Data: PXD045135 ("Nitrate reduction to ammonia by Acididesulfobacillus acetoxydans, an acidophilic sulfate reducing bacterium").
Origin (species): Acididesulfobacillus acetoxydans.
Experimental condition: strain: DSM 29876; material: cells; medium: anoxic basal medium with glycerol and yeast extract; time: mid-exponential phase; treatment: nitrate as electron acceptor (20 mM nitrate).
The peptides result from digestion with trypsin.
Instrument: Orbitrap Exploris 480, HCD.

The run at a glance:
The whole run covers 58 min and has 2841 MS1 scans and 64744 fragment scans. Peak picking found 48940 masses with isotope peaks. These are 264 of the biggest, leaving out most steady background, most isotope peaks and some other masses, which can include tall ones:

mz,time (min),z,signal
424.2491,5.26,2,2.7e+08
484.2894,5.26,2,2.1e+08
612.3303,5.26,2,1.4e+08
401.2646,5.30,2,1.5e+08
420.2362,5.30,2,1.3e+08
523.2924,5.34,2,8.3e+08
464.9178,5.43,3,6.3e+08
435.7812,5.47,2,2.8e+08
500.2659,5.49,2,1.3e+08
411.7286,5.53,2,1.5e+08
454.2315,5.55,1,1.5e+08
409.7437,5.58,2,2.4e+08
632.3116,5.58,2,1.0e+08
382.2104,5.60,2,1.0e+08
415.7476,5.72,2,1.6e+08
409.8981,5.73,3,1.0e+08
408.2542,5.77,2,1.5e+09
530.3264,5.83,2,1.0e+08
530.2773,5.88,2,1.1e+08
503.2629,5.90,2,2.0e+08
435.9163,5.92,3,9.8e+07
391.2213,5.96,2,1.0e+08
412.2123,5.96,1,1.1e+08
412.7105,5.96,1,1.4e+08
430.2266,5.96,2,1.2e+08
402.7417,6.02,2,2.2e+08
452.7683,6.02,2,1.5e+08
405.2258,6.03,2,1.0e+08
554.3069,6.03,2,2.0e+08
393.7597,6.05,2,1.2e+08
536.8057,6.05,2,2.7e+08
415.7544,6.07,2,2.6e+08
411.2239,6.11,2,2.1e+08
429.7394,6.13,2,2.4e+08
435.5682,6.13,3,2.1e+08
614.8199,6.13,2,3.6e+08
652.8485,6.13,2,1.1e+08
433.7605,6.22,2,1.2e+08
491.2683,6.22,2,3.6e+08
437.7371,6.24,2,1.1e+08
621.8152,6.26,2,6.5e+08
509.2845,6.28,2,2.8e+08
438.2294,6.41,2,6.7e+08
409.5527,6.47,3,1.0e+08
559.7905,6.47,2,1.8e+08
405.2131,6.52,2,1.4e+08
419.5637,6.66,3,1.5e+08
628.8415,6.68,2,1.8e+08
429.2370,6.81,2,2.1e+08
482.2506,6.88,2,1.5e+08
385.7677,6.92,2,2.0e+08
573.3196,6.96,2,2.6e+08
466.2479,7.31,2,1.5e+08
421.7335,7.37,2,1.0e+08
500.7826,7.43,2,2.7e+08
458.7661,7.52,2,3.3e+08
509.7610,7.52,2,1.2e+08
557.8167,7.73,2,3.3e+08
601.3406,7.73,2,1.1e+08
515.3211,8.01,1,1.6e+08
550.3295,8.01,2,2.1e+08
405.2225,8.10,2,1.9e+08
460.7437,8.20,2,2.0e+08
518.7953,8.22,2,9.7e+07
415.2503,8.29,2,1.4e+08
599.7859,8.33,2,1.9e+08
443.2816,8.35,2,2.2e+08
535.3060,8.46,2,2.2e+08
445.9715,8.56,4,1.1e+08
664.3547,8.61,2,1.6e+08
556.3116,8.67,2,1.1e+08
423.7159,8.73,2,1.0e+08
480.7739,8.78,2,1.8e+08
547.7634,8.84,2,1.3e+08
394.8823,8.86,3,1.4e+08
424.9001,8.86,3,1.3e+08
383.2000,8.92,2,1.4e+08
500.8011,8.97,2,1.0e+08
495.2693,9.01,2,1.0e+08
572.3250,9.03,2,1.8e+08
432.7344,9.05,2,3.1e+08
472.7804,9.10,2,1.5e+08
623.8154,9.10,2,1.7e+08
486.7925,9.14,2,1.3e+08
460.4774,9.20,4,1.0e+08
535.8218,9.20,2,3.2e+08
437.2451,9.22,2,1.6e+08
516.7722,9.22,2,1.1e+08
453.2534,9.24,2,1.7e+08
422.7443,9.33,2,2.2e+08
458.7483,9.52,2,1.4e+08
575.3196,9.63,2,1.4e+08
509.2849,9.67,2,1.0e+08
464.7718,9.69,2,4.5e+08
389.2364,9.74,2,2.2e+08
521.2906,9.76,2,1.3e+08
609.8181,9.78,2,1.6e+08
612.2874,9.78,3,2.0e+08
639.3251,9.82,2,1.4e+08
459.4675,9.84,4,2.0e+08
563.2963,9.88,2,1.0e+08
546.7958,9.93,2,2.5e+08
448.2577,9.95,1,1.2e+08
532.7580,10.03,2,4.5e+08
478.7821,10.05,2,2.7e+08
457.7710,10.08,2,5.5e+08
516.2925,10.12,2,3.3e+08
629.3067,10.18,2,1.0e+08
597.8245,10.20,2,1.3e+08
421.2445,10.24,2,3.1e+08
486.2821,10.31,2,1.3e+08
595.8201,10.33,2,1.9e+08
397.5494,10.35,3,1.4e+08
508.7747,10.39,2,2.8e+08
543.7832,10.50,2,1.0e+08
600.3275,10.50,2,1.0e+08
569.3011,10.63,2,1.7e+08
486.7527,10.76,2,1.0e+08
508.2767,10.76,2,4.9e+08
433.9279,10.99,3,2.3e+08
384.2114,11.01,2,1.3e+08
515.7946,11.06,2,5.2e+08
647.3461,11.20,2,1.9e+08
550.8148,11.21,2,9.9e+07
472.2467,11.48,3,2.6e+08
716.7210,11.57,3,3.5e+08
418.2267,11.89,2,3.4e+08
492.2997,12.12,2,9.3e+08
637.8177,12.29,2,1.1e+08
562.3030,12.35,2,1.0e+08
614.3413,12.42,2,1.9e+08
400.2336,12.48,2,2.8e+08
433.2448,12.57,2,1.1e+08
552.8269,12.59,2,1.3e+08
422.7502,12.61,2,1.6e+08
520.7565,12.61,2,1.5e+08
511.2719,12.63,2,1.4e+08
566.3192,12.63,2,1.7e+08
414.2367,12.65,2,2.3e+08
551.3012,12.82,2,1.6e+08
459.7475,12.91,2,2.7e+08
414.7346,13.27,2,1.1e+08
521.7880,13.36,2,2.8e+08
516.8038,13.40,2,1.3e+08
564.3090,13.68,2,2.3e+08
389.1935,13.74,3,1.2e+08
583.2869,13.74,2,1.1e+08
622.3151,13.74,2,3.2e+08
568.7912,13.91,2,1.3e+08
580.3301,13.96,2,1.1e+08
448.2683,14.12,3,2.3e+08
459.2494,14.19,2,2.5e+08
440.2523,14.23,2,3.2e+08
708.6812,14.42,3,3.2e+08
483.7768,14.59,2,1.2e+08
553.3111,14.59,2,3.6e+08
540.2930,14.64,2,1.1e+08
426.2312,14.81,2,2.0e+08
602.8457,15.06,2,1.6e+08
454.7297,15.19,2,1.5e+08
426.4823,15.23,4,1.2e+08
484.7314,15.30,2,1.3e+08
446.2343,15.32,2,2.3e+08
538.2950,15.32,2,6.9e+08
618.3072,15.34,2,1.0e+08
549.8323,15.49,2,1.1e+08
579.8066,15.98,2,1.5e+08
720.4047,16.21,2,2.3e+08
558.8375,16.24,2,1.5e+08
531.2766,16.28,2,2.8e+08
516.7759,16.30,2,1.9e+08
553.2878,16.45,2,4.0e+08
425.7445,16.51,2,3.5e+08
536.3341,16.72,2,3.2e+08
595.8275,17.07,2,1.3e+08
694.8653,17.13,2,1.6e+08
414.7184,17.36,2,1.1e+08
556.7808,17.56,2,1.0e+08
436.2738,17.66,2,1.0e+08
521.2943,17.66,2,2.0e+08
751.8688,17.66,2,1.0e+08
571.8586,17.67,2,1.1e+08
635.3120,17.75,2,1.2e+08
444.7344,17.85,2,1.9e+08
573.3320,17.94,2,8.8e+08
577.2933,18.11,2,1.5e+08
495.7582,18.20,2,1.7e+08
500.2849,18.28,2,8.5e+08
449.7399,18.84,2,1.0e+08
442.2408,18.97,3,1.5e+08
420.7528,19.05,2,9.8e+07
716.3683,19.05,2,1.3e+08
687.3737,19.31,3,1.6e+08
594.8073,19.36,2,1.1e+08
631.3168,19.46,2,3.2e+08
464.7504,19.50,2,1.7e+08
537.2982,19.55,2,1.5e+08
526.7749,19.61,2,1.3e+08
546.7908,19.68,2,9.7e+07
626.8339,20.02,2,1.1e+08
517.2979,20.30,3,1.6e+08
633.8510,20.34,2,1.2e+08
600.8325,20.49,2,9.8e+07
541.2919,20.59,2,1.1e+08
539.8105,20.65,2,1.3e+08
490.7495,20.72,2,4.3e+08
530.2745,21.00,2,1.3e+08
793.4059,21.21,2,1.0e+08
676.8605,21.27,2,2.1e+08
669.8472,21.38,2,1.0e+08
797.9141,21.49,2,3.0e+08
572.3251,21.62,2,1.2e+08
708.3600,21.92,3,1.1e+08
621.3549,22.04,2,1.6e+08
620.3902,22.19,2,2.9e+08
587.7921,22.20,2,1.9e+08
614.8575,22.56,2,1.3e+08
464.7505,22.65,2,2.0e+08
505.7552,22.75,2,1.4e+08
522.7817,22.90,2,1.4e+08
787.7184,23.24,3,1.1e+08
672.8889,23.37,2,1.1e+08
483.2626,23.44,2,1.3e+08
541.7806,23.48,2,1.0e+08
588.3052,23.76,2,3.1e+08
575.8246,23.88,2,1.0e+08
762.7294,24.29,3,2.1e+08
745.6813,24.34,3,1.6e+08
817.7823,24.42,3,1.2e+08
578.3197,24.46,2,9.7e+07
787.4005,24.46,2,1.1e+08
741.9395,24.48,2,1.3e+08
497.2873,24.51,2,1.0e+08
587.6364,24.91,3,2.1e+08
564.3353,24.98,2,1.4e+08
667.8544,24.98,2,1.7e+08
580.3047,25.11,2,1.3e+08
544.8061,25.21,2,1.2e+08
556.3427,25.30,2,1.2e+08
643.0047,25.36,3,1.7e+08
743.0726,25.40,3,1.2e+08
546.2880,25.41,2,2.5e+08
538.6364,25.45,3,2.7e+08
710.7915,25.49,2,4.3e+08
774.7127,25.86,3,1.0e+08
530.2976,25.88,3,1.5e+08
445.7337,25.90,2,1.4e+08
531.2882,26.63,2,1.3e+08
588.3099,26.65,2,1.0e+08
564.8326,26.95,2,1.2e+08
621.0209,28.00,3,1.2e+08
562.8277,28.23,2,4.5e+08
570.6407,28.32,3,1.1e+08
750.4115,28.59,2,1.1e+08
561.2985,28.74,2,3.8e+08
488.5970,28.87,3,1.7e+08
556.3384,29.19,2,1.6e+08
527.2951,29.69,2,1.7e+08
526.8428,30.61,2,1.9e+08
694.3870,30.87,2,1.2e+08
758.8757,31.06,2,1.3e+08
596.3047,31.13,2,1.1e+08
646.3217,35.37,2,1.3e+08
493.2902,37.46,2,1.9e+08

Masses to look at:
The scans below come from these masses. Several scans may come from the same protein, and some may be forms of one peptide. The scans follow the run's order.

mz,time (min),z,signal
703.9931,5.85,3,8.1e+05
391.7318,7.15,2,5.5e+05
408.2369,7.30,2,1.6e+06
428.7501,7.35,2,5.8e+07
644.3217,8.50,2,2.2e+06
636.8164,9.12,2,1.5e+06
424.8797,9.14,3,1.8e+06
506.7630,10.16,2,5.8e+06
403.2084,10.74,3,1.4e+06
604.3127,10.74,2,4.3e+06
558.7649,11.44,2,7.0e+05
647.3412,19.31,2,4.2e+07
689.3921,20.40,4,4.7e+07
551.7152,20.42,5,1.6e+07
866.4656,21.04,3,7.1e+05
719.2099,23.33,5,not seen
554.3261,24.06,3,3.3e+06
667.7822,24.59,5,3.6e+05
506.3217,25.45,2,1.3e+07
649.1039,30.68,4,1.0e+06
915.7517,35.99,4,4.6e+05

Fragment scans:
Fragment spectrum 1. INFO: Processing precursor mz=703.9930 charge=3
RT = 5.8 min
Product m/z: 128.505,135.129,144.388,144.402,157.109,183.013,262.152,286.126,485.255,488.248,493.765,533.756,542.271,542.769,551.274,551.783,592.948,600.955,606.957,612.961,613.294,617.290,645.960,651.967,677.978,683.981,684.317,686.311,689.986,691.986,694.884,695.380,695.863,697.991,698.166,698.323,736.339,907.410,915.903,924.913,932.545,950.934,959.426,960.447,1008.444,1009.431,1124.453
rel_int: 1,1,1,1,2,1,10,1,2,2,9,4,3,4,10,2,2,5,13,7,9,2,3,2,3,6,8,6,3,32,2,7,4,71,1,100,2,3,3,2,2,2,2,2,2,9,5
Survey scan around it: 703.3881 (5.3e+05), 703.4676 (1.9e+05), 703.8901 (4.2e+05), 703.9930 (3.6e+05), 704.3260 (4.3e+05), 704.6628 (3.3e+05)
Ion assignments: 262.15 is y2 +SR, 488.25 is y4 +PE, 617.29 is y5 +E, 493.77 is y8++ +GRR, 551.27 is y9++ +D, 612.96 is y15+++, 1009.43 is b9, 1124.45 is b10 +D, 924.91 is b16++, 157.11 is y1-H2O, 485.26 is y8-NH3++, 542.27 is y9-H2O++, 542.77 is y9-NH3++, 915.90 is b16-H2O++, 959.43 is b17-H2O++, 697.99 is parent-H2O+++, 698.32 is parent-NH3+++, 613.29 is y15+++ isotope
Best candidate: SADARETYDDGRREPESR
Conf.: fairly confident
Could also be: none

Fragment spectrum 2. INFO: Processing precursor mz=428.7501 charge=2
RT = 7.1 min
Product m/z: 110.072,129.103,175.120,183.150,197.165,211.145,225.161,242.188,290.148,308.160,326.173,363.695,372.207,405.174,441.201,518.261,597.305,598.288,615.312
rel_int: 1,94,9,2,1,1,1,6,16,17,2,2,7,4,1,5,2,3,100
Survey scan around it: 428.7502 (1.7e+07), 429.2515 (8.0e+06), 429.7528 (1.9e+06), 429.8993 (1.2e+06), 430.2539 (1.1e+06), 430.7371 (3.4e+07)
Ion assignments: 175.12 is y1 +R, 290.15 is y2 +D, 405.17 is y3 +D, 518.26 is y4 +L, 615.31 is y5 +P, 308.16 is y5++, 372.21 is y6++ +K, 242.19 is b2 +IK, 597.31 is y5-H2O, 598.29 is y5-NH3, 363.70 is y6-NH3++, 225.16 is b2-NH3, 183.15 is int PL-CO, 211.15 is int PL, 326.17 is int PLD, 441.20 is int PLDD
Best candidate: IKPLDDR
Conf.: confident
Could also be: none

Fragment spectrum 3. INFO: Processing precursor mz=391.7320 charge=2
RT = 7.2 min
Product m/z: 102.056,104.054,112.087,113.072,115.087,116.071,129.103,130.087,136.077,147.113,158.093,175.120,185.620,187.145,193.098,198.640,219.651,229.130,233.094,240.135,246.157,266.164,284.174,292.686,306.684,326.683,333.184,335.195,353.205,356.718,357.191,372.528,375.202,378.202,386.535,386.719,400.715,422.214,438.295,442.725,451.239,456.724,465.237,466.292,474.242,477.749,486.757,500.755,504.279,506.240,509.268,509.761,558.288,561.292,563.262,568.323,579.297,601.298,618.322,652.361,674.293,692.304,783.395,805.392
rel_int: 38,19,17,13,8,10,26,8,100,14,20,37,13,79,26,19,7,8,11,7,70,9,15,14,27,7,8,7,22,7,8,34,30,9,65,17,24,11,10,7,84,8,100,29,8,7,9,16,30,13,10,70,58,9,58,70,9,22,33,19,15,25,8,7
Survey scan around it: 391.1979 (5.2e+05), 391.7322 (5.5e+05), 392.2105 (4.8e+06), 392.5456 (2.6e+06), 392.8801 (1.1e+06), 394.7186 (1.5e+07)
Ion assignments: no ion series assigned
Best candidate: unassigned
Seems to contain ions of: RGRIEGMEAR (3+, m/z 392.21): 175.12 is y1, 246.16 is y2, 375.20 is y3, 506.24 is y4, 563.26 is y5, 692.30 is y6, 805.39 is y7

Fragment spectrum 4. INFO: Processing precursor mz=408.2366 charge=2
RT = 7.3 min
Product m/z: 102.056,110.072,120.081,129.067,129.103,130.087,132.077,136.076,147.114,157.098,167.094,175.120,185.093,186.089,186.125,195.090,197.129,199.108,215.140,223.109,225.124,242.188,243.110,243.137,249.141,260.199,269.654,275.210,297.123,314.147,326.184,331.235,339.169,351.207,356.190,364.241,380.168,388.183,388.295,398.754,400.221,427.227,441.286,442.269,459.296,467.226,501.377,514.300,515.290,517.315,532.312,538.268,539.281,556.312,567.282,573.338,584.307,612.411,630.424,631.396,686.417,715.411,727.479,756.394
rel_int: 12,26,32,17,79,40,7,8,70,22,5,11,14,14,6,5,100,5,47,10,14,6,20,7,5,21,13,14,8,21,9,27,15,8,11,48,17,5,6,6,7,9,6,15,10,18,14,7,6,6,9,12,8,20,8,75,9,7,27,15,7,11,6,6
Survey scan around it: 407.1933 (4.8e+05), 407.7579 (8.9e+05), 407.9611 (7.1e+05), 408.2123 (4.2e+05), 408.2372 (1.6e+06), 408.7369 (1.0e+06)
Ion assignments: 147.11 is y1 +K, 260.20 is y2 +I, 331.24 is y3 +A, 459.30 is y4 +Q, 573.34 is y5 +N, 686.42 is y6 +I, 243.14 is b2 +EI, 129.10 is y1-H2O, 130.09 is y1-NH3, 242.19 is y2-H2O, 441.29 is y4-H2O, 442.27 is y4-NH3, 556.31 is y5-NH3, 225.12 is b2-H2O, 339.17 is b3-H2O, 467.23 is b4-H2O, 538.27 is b5-H2O, 102.06 is a1, 215.14 is a2, 314.15 is int NQA
Best candidate: EINQAIK
Conf.: confident
Could also be: none
Likely co-fragmented peptide: SPELLKK (2+, m/z 407.76): 185.09 is b2, 275.21 is y2, 388.30 is y3, 501.38 is y4, 630.42 is y5, 727.48 is y6

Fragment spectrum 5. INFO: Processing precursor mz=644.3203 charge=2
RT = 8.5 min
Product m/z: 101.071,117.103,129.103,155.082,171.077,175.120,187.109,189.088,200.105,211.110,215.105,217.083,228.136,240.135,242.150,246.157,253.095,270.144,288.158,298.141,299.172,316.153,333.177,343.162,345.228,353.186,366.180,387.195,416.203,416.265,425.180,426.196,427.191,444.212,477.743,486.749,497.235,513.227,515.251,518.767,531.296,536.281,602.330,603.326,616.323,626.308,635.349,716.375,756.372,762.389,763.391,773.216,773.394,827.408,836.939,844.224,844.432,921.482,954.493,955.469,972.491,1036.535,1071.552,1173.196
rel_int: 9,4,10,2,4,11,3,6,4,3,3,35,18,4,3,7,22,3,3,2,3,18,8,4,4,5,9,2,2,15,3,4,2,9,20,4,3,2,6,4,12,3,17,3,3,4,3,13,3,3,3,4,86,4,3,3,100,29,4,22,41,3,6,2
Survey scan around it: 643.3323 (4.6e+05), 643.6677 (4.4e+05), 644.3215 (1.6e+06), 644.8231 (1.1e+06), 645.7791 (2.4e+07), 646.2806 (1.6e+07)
Ion assignments: 175.12 is y1 +R, 246.16 is y2 +A, 345.23 is y3 +V, 416.27 is y4 +A, 531.30 is y5 +D, 602.33 is y6 +A, 716.38 is y7 +N, 773.39 is y8 +G, 387.20 is y8++, 844.43 is y9 +A, 972.49 is y10 +Q, 486.75 is y10++, 1071.55 is y11 +V, 536.28 is y11++, 217.08 is b2 +TD, 316.15 is b3 +V, 444.21 is b4 +Q, 515.25 is b5 +A, 756.37 is y8-NH3, 827.41 is y9-NH3, 954.49 is y10-H2O, 955.47 is y10-NH3, 477.74 is y10-H2O++, 298.14 is b3-H2O, 426.20 is b4-H2O, 427.19 is b4-NH3, 497.24 is b5-H2O, 189.09 is a2, 288.16 is a3, 187.11 is int DV-CO, 200.11 is int QA, 215.11 is int DV, 228.14 is int VQ, 242.15 is int AVA, 299.17 is int VQA, 343.16 is int DVQ, 101.07 is imm. Q
Best candidate: TDVQAGNADAVAR
Conf.: confident
Could also be: none

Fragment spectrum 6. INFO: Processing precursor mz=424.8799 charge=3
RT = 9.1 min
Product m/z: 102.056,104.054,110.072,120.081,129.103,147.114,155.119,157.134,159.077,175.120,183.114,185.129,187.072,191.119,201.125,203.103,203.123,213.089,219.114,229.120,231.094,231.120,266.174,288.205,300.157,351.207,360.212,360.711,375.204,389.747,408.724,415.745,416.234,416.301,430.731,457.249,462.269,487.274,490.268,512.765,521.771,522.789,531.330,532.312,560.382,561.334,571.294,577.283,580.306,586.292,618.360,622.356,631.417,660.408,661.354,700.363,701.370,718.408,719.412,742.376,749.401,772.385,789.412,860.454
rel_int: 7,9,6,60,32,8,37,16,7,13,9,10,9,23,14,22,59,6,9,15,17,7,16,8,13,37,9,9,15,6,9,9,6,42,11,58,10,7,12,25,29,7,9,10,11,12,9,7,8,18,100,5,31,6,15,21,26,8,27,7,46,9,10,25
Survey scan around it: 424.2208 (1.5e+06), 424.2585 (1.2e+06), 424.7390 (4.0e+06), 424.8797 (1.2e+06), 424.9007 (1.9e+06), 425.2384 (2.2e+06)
Ion assignments: 175.12 is y1 +R, 351.21 is y6++, 408.72 is y7++ +D, 457.25 is y8++ +P, 521.77 is y9++ +E, 586.29 is y10++ +E, 571.29 is y5-NH3, 512.77 is y9-H2O++, 577.28 is y10-H2O++, 213.09 is b2-H2O, 203.10 is a2, 102.06 is imm. E
Best candidate: TEEPDLGEARR
Conf.: confident
Could also be: none
Likely co-fragmented peptide: LDALAQEGAKEK (3+, m/z 424.90): 147.11 is y1, 229.12 is b2, 300.16 is b3, 532.31 is y5, 661.35 is y6, 789.41 is y7, 860.45 is y8

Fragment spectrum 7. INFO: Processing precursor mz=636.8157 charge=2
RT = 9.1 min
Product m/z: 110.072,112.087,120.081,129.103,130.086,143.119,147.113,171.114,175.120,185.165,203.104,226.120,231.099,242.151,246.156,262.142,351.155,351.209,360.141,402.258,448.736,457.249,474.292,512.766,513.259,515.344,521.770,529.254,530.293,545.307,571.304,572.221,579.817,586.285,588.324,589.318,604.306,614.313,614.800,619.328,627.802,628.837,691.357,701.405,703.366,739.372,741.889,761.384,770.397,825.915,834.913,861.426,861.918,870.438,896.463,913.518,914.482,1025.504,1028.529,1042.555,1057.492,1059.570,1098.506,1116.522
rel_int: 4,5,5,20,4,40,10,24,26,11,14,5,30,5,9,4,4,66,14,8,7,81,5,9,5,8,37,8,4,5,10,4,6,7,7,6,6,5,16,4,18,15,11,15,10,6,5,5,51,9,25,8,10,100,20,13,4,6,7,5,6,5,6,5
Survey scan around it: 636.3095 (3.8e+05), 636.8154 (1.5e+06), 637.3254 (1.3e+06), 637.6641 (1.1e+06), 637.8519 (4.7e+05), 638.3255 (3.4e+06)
Same neutral mass as scan 6, at another charge and at about the same time. Shared peaks include that scan's y1, y6++, y8++, y9++ and y10++.
Ion assignments: 175.12 is y1 +R, 402.26 is y3 +AR, 588.32 is y5 +GE, 701.41 is y6 +L, 351.21 is y6++, 457.25 is y8++ +PD, 521.77 is y9++ +E, 586.29 is y10++ +E, 231.10 is b2 +TE, 360.14 is b3 +E, 572.22 is b5 +PD, 1098.51 is b10, 571.30 is y5-NH3, 896.46 is y8-NH3, 448.74 is y8-NH3++, 1025.50 is y9-NH3, 512.77 is y9-H2O++, 513.26 is y9-NH3++, 203.10 is a2, 627.80 is parent-H2O++, 143.12 is int LG-CO, 171.11 is int LG, 112.09 is imm. R-NH3
Best candidate: TEEPDLGEARR
Conf.: confident
Could also be: none

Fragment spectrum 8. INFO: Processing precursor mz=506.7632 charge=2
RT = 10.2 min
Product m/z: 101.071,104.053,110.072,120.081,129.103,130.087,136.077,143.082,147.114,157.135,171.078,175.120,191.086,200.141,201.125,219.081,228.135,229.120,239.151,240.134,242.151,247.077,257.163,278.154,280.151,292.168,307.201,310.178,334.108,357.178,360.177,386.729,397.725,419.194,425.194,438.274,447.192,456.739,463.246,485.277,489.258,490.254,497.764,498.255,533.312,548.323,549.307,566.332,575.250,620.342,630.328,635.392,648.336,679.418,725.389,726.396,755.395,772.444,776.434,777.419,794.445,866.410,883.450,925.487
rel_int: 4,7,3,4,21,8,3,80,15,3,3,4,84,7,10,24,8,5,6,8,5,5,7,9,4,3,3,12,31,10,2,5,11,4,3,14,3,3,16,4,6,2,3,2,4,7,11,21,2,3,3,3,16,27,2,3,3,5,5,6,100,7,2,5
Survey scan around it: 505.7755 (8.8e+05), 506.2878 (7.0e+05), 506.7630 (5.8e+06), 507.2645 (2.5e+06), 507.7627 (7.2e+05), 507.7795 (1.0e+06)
Ion assignments: 147.11 is y1 +K, 310.18 is y2 +Y, 438.27 is y3 +K, 566.33 is y4 +Q, 679.42 is y5 +I, 794.45 is y6 +D, 397.73 is y6++, 925.49 is y7 +M, 463.25 is y7++, 219.08 is b2 +SM, 334.11 is b3 +D, 447.19 is b4 +I, 575.25 is b5 +Q, 866.41 is b7 +KY, 129.10 is y1-H2O, 130.09 is y1-NH3, 292.17 is y2-H2O, 548.32 is y4-H2O, 549.31 is y4-NH3, 776.43 is y6-H2O, 777.42 is y6-NH3, 425.19 is b7-NH3++, 191.09 is a2, 419.19 is a4, 201.13 is int DI-CO, 229.12 is int DI, 242.15 is int IQ, 247.08 is int MD, 257.16 is int QK, 357.18 is int DIQ, 485.28 is int DIQK, 533.31 is int IQKY, 101.07 is imm. Q, 104.05 is imm. M, 136.08 is imm. Y
Best candidate: SMDIQKYK
Conf.: confident
Could also be: none

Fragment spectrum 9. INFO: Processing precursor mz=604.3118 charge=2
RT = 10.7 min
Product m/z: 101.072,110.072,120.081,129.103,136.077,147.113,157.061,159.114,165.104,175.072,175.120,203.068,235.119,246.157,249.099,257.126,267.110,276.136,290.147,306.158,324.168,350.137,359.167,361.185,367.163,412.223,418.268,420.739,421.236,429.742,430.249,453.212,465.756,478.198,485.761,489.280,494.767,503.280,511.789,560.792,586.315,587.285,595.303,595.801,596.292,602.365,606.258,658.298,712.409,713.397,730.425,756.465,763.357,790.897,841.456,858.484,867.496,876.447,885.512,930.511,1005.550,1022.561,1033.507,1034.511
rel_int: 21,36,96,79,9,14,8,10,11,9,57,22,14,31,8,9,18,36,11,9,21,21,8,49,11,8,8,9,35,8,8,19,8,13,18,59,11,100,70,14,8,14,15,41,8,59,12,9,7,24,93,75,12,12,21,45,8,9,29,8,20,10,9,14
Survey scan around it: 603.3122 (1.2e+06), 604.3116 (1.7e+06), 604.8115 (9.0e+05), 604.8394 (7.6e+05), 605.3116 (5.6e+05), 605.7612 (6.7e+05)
Ion assignments: 175.12 is y1 +R, 290.15 is y2 +D, 361.19 is y3 +A, 489.28 is y4 +K, 602.37 is y5 +L, 730.43 is y6 +Q, 858.48 is y7 +Q, 429.74 is y7++, 1005.55 is y8 +F, 503.28 is y8++, 560.79 is y9++ +D, 203.07 is b2 +SD, 350.14 is b3 +F, 478.20 is b4 +Q, 606.26 is b5 +Q, 1033.51 is b9, 712.41 is y6-H2O, 713.40 is y6-NH3, 841.46 is y7-NH3, 420.74 is y7-H2O++, 421.24 is y7-NH3++, 494.77 is y8-NH3++, 175.07 is a2, 595.30 is parent-H2O++, 595.80 is parent-NH3++, 257.13 is int QQ, 276.14 is int FQ, 101.07 is imm. Q, 120.08 is imm. F
Best candidate: SDFQQLKADR
Conf.: confident
Could also be: none
Likely co-fragmented peptide: SVHEPLQTGLK (2+, m/z 604.84): 147.11 is y1, 324.17 is b3, 418.27 is y4, 453.21 is b4, 756.47 is y7, 885.51 is y8

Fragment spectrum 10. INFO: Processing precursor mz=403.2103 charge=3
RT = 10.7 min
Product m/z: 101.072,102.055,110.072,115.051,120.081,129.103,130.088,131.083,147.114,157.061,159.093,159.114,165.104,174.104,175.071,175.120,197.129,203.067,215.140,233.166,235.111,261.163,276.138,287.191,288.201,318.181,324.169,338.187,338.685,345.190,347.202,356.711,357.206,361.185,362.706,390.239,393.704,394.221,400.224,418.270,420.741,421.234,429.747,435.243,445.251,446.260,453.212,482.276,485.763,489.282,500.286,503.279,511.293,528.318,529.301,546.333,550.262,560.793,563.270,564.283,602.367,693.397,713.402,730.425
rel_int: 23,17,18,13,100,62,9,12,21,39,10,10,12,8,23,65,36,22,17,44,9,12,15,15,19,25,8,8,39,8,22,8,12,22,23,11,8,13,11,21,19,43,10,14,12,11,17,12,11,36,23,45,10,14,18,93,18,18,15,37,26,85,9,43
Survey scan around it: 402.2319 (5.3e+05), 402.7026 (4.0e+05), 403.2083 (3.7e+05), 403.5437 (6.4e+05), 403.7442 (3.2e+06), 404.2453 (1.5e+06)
The same neutral mass as scan 9, at another charge and at about the same time. Shared peaks include that scan's y1, y3, y4, y5, y6, y7++, y8++ and y9++.
Ion assignments: 175.12 is y1 +R, 361.19 is y3 +AD, 489.28 is y4 +K, 602.37 is y5 +L, 730.43 is y6 +Q, 429.75 is y7++ +Q, 503.28 is y8++ +F, 560.79 is y9++ +D, 203.07 is b2 +SD, 713.40 is y6-NH3, 356.71 is y6-H2O++, 357.21 is y6-NH3++, 420.74 is y7-H2O++, 421.23 is y7-NH3++, 175.07 is a2, 101.07 is imm. Q, 120.08 is imm. F
Best candidate: SDFQQLKADR
Conf.: confident
Could also be: none
Likely co-fragmented peptide: SVHEPLQTGLK (3+, m/z 403.56): 147.11 is y1, 324.17 is b3, 418.27 is y4, 453.21 is b4, 550.26 is b5

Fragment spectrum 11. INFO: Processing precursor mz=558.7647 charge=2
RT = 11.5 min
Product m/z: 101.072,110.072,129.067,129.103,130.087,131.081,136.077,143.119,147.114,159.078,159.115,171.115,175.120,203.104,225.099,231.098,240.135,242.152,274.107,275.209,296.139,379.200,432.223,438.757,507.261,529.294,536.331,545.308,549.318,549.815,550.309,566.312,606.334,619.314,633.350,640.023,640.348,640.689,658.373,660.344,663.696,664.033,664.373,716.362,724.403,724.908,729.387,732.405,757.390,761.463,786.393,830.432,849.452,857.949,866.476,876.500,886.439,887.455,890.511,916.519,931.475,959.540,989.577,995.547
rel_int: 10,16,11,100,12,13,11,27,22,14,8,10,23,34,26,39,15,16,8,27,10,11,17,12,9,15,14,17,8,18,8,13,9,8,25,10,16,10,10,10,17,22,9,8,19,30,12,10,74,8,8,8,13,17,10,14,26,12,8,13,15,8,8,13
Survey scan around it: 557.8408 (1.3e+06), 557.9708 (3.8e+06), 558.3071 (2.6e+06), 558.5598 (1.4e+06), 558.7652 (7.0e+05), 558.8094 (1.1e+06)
Against scan 7, the neutral mass is about 156.10 Da lighter. Shared peaks include scan 7's b2 and y1. Shifted by that mass, divided by the ion's charge: that scan's y5 to 432.22 (y4 here), y6 to 545.31 (y5 here), y8++ to 379.20 (y7++ here).
Ion assignments: 175.12 is y1 +R, 432.22 is y4 +GEA, 545.31 is y5 +L, 660.34 is y6 +D, 757.39 is y7 +P, 379.20 is y7++, 886.44 is y8 +E, 231.10 is b2 +TE, 203.10 is a2
Best candidate: TEEPDLGEAR
Conf.: confident
Could also be: none

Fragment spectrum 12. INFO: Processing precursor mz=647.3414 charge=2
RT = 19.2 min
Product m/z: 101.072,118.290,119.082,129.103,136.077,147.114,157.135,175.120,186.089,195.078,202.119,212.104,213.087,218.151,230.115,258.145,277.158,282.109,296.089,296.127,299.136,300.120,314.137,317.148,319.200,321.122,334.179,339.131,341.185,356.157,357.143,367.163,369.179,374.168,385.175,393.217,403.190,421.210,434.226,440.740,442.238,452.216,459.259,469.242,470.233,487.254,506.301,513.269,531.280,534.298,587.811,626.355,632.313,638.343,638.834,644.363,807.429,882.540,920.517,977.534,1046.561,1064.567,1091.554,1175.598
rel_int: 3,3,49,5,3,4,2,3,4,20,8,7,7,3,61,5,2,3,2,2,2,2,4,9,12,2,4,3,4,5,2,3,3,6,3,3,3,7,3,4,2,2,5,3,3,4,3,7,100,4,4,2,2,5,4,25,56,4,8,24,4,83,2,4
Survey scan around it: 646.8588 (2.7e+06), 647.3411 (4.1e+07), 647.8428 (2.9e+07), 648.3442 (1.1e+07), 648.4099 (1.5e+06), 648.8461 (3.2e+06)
Ion assignments: 147.11 is y1 +K, 218.15 is y2 +A, 319.20 is y3 +T, 434.23 is y4 +D, 531.28 is y5 +P, 644.36 is y6 +L, 807.43 is y7 +Y, 920.52 is y8 +I, 977.53 is y9 +G, 1064.57 is y10 +S, 230.12 is b2 +TQ, 317.15 is b3 +S, 374.17 is b4 +G, 487.25 is b5 +I, 129.10 is y1-H2O, 513.27 is y5-H2O, 626.36 is y6-H2O, 1046.56 is y10-H2O, 1175.60 is y11-NH3, 587.81 is y11-H2O++, 212.10 is b2-H2O, 213.09 is b2-NH3, 299.14 is b3-H2O, 300.12 is b3-NH3, 356.16 is b4-H2O, 357.14 is b4-NH3, 469.24 is b5-H2O, 632.31 is b6-H2O, 202.12 is a2, 459.26 is a5, 638.83 is parent-NH3++, 258.15 is int SGI, 277.16 is int IY, 296.13 is int PDT-H2O, 314.14 is int PDT, 334.18 is int GIY, 385.18 is int PDTA, 421.21 is int SGIY, 101.07 is imm. Q, 136.08 is imm. Y
Best candidate: TQSGIYLPDTAK
Conf.: confident
Could also be: none

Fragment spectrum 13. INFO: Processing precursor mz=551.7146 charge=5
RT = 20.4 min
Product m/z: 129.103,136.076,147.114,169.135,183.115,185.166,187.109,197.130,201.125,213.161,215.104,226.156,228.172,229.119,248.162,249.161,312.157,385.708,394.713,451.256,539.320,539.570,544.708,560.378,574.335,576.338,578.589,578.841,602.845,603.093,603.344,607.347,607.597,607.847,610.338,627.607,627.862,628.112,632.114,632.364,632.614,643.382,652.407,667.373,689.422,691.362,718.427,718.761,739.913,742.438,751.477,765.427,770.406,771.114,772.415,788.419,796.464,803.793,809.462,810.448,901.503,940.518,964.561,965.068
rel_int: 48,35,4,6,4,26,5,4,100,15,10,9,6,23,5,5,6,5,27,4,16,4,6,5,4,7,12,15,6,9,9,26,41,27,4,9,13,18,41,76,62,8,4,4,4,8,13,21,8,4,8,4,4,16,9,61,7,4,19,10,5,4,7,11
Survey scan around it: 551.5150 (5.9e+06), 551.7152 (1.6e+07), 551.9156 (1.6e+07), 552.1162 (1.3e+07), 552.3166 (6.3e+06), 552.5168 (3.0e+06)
Ion assignments: 147.11 is y1 +K, 576.34 is y5, 691.36 is y6 +D, 788.42 is y7 +P, 394.71 is y7++, 901.50 is y8 +L, 451.26 is y8++, 772.42 is y21+++, 213.16 is b2 +VL, 751.48 is b7, 129.10 is y1-H2O, 770.41 is y7-H2O, 385.71 is y7-H2O++, 185.17 is a2, 312.16 is int PVD, 136.08 is imm. Y
Best candidate: VLVKPVDPVEKTQSGIYLPDTAKEK
Conf.: fairly confident
Could also be: none

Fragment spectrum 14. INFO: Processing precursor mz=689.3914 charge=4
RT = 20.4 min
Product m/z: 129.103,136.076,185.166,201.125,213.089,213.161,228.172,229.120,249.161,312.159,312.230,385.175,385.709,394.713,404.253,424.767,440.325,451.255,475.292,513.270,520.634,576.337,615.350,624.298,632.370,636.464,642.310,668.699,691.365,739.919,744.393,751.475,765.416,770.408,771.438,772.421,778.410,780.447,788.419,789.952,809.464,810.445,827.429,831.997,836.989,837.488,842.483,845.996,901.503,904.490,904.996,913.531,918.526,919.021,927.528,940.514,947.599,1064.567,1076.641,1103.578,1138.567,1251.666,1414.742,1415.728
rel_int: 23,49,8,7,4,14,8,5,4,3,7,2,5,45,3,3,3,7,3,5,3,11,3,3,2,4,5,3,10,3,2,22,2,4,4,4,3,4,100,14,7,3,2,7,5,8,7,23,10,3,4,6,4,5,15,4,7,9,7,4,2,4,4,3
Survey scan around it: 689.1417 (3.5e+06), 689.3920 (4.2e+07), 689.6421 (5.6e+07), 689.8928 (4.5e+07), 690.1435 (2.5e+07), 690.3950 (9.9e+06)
The same neutral mass as scan 13, at another charge and at about the same time. The peaks in common include that scan's b2, b7, y5, y6, y7, y7++, y8 and y8++.
Ion assignments: 404.25 is y3 +KEK, 475.29 is y4 +A, 576.34 is y5 +T, 691.37 is y6 +D, 788.42 is y7 +P, 394.71 is y7++, 901.50 is y8 +L, 451.26 is y8++, 1064.57 is y9 +Y, 668.70 is y18+++, 213.16 is b2 +VL, 312.23 is b3 +V, 440.33 is b4 +K, 751.48 is b7 +PVD, 424.77 is b8++ +P, 947.60 is b9 +V, 1076.64 is b10 +E, 846.00 is b16++, 927.53 is b17++ +Y, 129.10 is y1-H2O, 770.41 is y7-H2O, 385.71 is y7-H2O++, 780.45 is b15-H2O++, 836.99 is b16-H2O++, 837.49 is b16-NH3++, 918.53 is b17-H2O++, 919.02 is b17-NH3++, 185.17 is a2, 201.13 is int VE-CO, 213.09 is int DP, 228.17 is int VK, 229.12 is int VE, 312.16 is int PVD, 385.18 is int PDTA, 513.27 is int PDTAK, 642.31 is int PDTAKE, 136.08 is imm. Y
Best candidate: VLVKPVDPVEKTQSGIYLPDTAKEK
Conf.: confident
Could also be: none

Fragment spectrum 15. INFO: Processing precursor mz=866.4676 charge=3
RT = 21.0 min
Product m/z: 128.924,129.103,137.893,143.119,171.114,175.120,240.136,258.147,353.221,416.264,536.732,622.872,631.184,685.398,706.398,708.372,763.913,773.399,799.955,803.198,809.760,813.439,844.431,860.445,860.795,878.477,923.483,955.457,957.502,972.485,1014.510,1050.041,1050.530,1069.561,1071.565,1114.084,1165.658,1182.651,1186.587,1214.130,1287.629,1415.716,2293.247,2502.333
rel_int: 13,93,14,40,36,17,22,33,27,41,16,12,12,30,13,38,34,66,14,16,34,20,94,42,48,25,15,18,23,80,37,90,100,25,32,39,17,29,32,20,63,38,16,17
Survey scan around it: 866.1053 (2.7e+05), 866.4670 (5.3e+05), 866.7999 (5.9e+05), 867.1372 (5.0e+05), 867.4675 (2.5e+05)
Against scan 5, this peptide measures about 1309.75 Da heavier. Recurring here: scan 5's y1, y4, y8, y9, y10 and y11.
Ion assignments: 175.12 is y1 +R, 416.26 is y4 +AVA, 773.40 is y8, 844.43 is y9 +A, 972.49 is y10 +Q, 1071.57 is y11 +V, 1186.59 is y12 +D, 1287.63 is y13 +T, 1415.72 is y14 +K, 708.37 is y14++, 1014.51 is y19++, 1050.04 is y20++ +A, 1114.08 is y21++ +K, 1214.13 is y23++ +SL, 809.76 is y23+++, 171.11 is b2 +GI, 258.15 is b3 +S, 685.40 is b7, 813.44 is b8 +Q, 1069.56 is b10 +QQ, 1182.65 is b11 +I, 706.40 is b13++ +KT, 763.91 is b14++ +D, 955.46 is y10-NH3, 240.14 is b3-H2O, 353.22 is b4-H2O, 923.48 is b9-H2O, 143.12 is a2, 860.45 is parent-H2O+++, 860.80 is parent-NH3+++
Best candidate: GISLKADQQQIKTDVQAGNADAVAR
Conf.: confident
Could also be: none

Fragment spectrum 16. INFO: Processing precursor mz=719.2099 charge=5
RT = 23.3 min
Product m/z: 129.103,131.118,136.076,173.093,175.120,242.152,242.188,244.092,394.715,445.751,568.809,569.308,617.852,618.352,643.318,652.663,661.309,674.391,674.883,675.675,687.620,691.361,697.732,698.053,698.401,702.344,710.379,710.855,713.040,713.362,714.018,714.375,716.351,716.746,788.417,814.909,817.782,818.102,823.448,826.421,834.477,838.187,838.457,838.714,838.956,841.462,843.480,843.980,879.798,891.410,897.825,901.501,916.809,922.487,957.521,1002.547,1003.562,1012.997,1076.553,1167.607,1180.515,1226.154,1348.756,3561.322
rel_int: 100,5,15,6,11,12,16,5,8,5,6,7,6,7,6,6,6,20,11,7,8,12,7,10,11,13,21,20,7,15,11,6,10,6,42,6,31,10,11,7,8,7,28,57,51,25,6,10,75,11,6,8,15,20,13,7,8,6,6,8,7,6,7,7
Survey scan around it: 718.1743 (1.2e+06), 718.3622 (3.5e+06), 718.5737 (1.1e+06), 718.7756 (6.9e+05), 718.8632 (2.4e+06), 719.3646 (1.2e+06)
Against scan 13, the neutral mass is about 837.48 Da heavier. Shared peaks include scan 13's y6, y7, y7++ and y8.
Ion assignments: 691.36 is y6, 788.42 is y7 +P, 394.72 is y7++, 901.50 is y8 +L, 1002.55 is y18++, 242.19 is b2 +IK, 843.48 is b23+++, 897.83 is b24+++ +Y, 129.10 is y1-H2O, 136.08 is imm. Y
Best candidate: IKPLDDRVLVKPVDPVEKTQSGIYLPDTAKEK
Conf.: tentative
Could also be: none

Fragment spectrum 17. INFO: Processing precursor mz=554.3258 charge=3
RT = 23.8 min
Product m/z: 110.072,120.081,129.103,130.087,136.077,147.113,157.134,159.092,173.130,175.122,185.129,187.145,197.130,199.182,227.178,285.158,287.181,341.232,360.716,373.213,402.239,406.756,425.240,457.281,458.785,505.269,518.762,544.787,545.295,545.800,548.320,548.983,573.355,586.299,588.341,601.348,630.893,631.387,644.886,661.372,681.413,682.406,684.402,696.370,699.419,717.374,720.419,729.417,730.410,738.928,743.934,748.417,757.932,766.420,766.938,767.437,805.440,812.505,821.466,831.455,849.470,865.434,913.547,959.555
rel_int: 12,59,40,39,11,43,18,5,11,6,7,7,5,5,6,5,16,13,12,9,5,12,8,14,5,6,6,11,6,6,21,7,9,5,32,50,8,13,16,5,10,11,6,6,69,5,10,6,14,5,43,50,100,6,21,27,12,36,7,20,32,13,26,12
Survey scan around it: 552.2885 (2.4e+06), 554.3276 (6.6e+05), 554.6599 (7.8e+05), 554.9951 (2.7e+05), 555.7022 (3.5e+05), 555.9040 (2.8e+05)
Ion assignments: 147.11 is y1 +K, 373.21 is y3 +PE, 699.42 is y6 +GRL, 812.51 is y7 +I, 406.76 is y7++, 913.55 is y8 +T, 457.28 is y8++, 738.93 is y12++, 185.13 is b2 +AI, 341.23 is b3 +R, 601.35 is b5 +PY, 748.42 is b6 +F, 849.47 is b7 +T, 425.24 is b7++, 588.34 is b10++ +IGR, 644.89 is b11++ +L, 757.93 is b13++ +PE, 129.10 is y1-H2O, 130.09 is y1-NH3, 681.41 is y6-H2O, 730.41 is b6-H2O, 831.46 is b7-H2O, 684.40 is b12-H2O++, 157.13 is a2, 573.36 is a5, 720.42 is a6, 821.47 is a7, 548.32 is parent-H2O+++, 120.08 is imm. F, 136.08 is imm. Y
Best candidate: AIRPYFTIGRLPEK
Conf.: confident
Could also be: none

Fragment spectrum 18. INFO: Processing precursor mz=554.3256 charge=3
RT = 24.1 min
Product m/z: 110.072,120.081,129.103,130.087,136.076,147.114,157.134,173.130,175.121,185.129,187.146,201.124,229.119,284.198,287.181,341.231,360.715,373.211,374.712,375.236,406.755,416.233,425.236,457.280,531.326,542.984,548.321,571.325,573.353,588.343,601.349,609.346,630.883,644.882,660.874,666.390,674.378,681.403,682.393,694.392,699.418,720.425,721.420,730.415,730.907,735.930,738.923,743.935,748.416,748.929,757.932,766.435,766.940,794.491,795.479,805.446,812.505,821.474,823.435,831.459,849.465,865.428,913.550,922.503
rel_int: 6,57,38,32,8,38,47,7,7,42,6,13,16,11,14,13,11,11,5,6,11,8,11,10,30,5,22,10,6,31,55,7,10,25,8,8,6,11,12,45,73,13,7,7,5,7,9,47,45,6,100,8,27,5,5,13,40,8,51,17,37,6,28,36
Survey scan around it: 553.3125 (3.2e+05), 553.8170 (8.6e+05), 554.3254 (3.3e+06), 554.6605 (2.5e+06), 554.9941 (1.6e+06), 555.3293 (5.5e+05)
Same precursor as scan 17 and at about the same time. The peaks in common include scan 17's y1, y3, y6, y7, y7++, y8, y8++ and y12++.
Ion assignments: 147.11 is y1 +K, 373.21 is y3 +PE, 699.42 is y6 +GRL, 812.51 is y7 +I, 406.76 is y7++, 913.55 is y8 +T, 457.28 is y8++, 660.87 is y11++ +PYF, 738.92 is y12++ +R, 185.13 is b2 +AI, 341.23 is b3 +R, 601.35 is b5 +PY, 748.42 is b6 +F, 374.71 is b6++, 849.47 is b7 +T, 425.24 is b7++, 588.34 is b10++ +IGR, 644.88 is b11++ +L, 757.93 is b13++ +PE, 129.10 is y1-H2O, 130.09 is y1-NH3, 681.40 is y6-H2O, 682.39 is y6-NH3, 794.49 is y7-H2O, 795.48 is y7-NH3, 831.46 is b7-H2O, 416.23 is b7-H2O++, 748.93 is b13-H2O++, 157.13 is a2, 573.35 is a5, 720.43 is a6, 821.47 is a7, 548.32 is parent-H2O+++, 120.08 is imm. F, 136.08 is imm. Y
Best candidate: AIRPYFTIGRLPEK
Conf.: confident
Could also be: none

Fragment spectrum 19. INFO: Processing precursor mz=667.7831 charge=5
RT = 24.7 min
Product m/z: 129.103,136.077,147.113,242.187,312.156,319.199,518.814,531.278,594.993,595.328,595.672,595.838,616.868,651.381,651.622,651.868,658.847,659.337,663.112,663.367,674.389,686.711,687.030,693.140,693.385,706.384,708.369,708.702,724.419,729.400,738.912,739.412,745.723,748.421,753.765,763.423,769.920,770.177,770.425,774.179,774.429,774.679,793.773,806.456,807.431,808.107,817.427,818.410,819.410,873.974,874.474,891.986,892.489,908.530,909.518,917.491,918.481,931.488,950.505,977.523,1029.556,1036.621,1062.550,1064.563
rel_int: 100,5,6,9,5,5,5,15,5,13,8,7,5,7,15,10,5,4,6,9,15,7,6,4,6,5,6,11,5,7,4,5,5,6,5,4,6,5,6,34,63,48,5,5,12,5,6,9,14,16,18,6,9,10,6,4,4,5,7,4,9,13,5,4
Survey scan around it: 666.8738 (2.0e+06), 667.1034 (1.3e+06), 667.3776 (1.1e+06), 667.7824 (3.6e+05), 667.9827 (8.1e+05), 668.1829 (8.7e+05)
Relative to scan 12, the neutral mass is about 2041.21 Da heavier. The peaks in common include that scan's y1, y3, y5, y7, y9 and y10.
Ion assignments: 147.11 is y1 +K, 319.20 is y3 +TA, 531.28 is y5 +PD, 807.43 is y7 +YL, 977.52 is y9 +GI, 1064.56 is y10 +S, 873.97 is y16++, 931.49 is y17++ +D, 1029.56 is y19++ +PV, 686.71 is y19+++, 729.40 is y20+++ +K, 242.19 is b2 +IK, 129.10 is y1-H2O, 136.08 is imm. Y, 874.47 is y16++ isotope
Best candidate: IKPLDDRVLVKPVDPVEKTQSGIYLPDTAK
Conf.: leaning
Could also be: IKPLDDRVVLKPVDPVEKTQSGIYLPDTAK (doubtful)
These differ by one swap of neighbours.

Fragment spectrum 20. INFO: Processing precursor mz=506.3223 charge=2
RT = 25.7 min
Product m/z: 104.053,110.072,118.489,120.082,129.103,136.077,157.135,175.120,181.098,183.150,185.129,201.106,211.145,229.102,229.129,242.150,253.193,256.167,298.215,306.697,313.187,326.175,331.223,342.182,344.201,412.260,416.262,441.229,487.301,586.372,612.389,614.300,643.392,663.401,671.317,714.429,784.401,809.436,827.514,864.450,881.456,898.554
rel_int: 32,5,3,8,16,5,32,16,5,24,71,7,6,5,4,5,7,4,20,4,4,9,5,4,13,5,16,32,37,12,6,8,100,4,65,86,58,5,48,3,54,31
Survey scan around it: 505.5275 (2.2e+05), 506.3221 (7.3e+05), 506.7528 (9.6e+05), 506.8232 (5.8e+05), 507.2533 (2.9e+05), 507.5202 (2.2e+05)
Ion assignments: 175.12 is y1 +R, 416.26 is y4 +GLA, 487.30 is y5 +A, 586.37 is y6 +V, 643.39 is y7 +G, 714.43 is y8 +A, 827.51 is y9 +L, 898.55 is y10 +A, 185.13 is b2 +IA, 298.22 is b3 +L, 229.13 is y2-NH3, 157.14 is a2, 242.15 is int LAG, 256.17 is int ALA, 313.19 is int ALAG
Best candidate: IALAGVAGLAR
Conf.: confident
Could also be: none
Likely co-fragmented peptide: MPLGYFER (2+, m/z 506.75): 229.10 is b2, 614.30 is y4, 671.32 is y5, 784.40 is y6, 881.46 is y7

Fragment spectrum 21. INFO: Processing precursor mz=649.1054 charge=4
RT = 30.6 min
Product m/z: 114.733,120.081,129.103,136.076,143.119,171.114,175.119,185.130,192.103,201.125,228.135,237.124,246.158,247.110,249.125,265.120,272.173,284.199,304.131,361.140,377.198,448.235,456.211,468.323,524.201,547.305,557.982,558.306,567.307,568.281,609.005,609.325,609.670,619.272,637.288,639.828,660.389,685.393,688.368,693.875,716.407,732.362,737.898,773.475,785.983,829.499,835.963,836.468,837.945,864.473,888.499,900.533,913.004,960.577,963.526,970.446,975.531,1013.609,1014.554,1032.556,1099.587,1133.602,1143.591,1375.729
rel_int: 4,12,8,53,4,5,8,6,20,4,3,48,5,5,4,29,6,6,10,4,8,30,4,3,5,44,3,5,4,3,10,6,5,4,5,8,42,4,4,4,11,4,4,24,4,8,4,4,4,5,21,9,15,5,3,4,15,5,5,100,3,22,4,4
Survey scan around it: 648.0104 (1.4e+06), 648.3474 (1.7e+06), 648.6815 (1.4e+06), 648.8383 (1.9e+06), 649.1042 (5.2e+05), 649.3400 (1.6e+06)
Ion assignments: 1099.59 is y10, 1375.73 is y12 +YI, 688.37 is y12++, 737.90 is y13++ +V, 835.96 is y15++ +PV, 864.47 is y16++ +G, 913.00 is y17++ +P, 609.01 is y17+++, 963.53 is y18++ +T, 171.11 is b2 +VA, 568.28 is b5 +SYF, 129.10 is y1-H2O, 143.12 is a2, 120.08 is imm. F, 136.08 is imm. Y, 836.47 is y15++ isotope
Best candidate: VASYFVTPGPVVYIVDKDGHVTTK isolated at M+1
Conf.: fairly confident
Could also be: none

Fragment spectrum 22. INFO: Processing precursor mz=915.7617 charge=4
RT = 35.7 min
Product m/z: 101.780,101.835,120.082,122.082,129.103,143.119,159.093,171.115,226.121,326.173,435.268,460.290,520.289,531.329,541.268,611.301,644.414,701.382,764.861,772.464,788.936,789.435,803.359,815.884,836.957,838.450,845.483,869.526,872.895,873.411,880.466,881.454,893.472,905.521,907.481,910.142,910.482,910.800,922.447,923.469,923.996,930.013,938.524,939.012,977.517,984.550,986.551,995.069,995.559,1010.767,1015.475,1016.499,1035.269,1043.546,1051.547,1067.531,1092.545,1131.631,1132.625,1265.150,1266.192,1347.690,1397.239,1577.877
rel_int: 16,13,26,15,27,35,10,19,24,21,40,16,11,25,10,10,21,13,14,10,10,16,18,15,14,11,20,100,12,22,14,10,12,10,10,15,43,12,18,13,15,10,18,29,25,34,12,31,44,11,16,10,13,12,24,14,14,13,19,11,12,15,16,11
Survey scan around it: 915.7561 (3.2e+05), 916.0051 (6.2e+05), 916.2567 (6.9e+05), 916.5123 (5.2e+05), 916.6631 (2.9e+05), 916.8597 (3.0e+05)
Ion assignments: 460.29 is y4, 531.33 is y5 +A, 644.41 is y6 +L, 772.46 is y7 +Q, 869.53 is y8 +P, 435.27 is y8++, 984.55 is y9 +D, 1131.63 is y10 +F, 171.12 is b2 +GI, 611.30 is b6, 838.45 is b16++, 938.52 is b18++ +TV, 995.07 is b19++ +L, 880.47 is b17-NH3++, 930.01 is b18-NH3++, 986.55 is b19-NH3++, 143.12 is a2, 326.17 is int PLD, 541.27 is int PLDTN, 120.08 is imm. F
Best candidate: GIEPDVQVKLPKGENATVLPLDTNFDPQLATALR
Conf.: fairly confident
Could also be: none

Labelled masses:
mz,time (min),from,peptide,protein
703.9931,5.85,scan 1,SADARETYDDGRREPESR,Protein involved in formate dehydrogenase formation (A0A8S0X642)
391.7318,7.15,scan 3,not assigned,-
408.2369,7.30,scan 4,EINQAIK,Uncharacterized protein (A0A8S0WM92)
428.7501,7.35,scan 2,IKPLDDR,groES
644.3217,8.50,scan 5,TDVQAGNADAVAR,Uncharacterized protein (A0A8S0WM92)
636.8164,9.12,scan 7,TEEPDLGEARR,Protein involved in formate dehydrogenase formation (A0A8S0X642)
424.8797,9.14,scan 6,TEEPDLGEARR,Protein involved in formate dehydrogenase formation (A0A8S0X642)
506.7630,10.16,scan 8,SMDIQKYK,C-terminal-processing peptidase S41A (A0A8S0X320)
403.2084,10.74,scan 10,SDFQQLKADR,Uncharacterized protein (A0A8S0WM92)
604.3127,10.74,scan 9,SDFQQLKADR,Uncharacterized protein (A0A8S0WM92)
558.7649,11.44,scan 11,TEEPDLGEAR,Protein involved in formate dehydrogenase formation (A0A8S0X642)
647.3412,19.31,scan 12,TQSGIYLPDTAK,groES
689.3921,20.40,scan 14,VLVKPVDPVEKTQSGIYLPDTAKEK,groES
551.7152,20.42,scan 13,VLVKPVDPVEKTQSGIYLPDTAKEK,groES
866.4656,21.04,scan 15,GISLKADQQQIKTDVQAGNADAVAR,Uncharacterized protein (A0A8S0WM92)
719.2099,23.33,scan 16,IKPLDDRVLVKPVDPVEKTQSGIYLPDTAKEK (uncertain),"groES, if the peptide is right"
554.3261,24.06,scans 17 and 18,AIRPYFTIGRLPEK,Protein involved in formate dehydrogenase formation (A0A8S0X642)
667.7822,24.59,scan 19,IKPLDDRVLVKPVDPVEKTQSGIYLPDTAK (uncertain),"groES, if the peptide is right"
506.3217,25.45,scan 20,IALAGVAGLAR,Protein involved in formate dehydrogenase formation (A0A8S0X642)
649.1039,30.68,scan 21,VASYFVTPGPVVYIVDKDGHVTTK isolated at M+1,C-terminal-processing peptidase S41A (A0A8S0X320)
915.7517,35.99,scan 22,GIEPDVQVKLPKGENATVLPLDTNFDPQLATALR,C-terminal-processing peptidase S41A (A0A8S0X320)

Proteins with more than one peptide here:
- Scans 1, 6, 7, 11, 17, 18 and 20: 5 peptides of Protein involved in formate dehydrogenase formation (DEACI_2863, A0A8S0X642). These scans cover residues 26-36, 64-95 and 141-151 of its 283 residues.
- Scans 2, 12, 13 and 14: 3 peptides of Co-chaperonin GroES (groES, A0A8S0X5N0). These scans cover residues 3-34 of its 90 residues. Scans 16 and 19 may belong here too.
- Scans 4, 5, 9, 10 and 15: 4 peptides of Uncharacterized protein (DEACI_1047, A0A8S0WM92). These scans cover residues 90-106 and 205-229 of its 259 residues.
- Scans 8, 21 and 22: 3 peptides of C-terminal-processing peptidase S41A (DEACI_0327, A0A8S0X320). These scans cover residues 223-230, 250-273 and 353-386 of its 394 residues.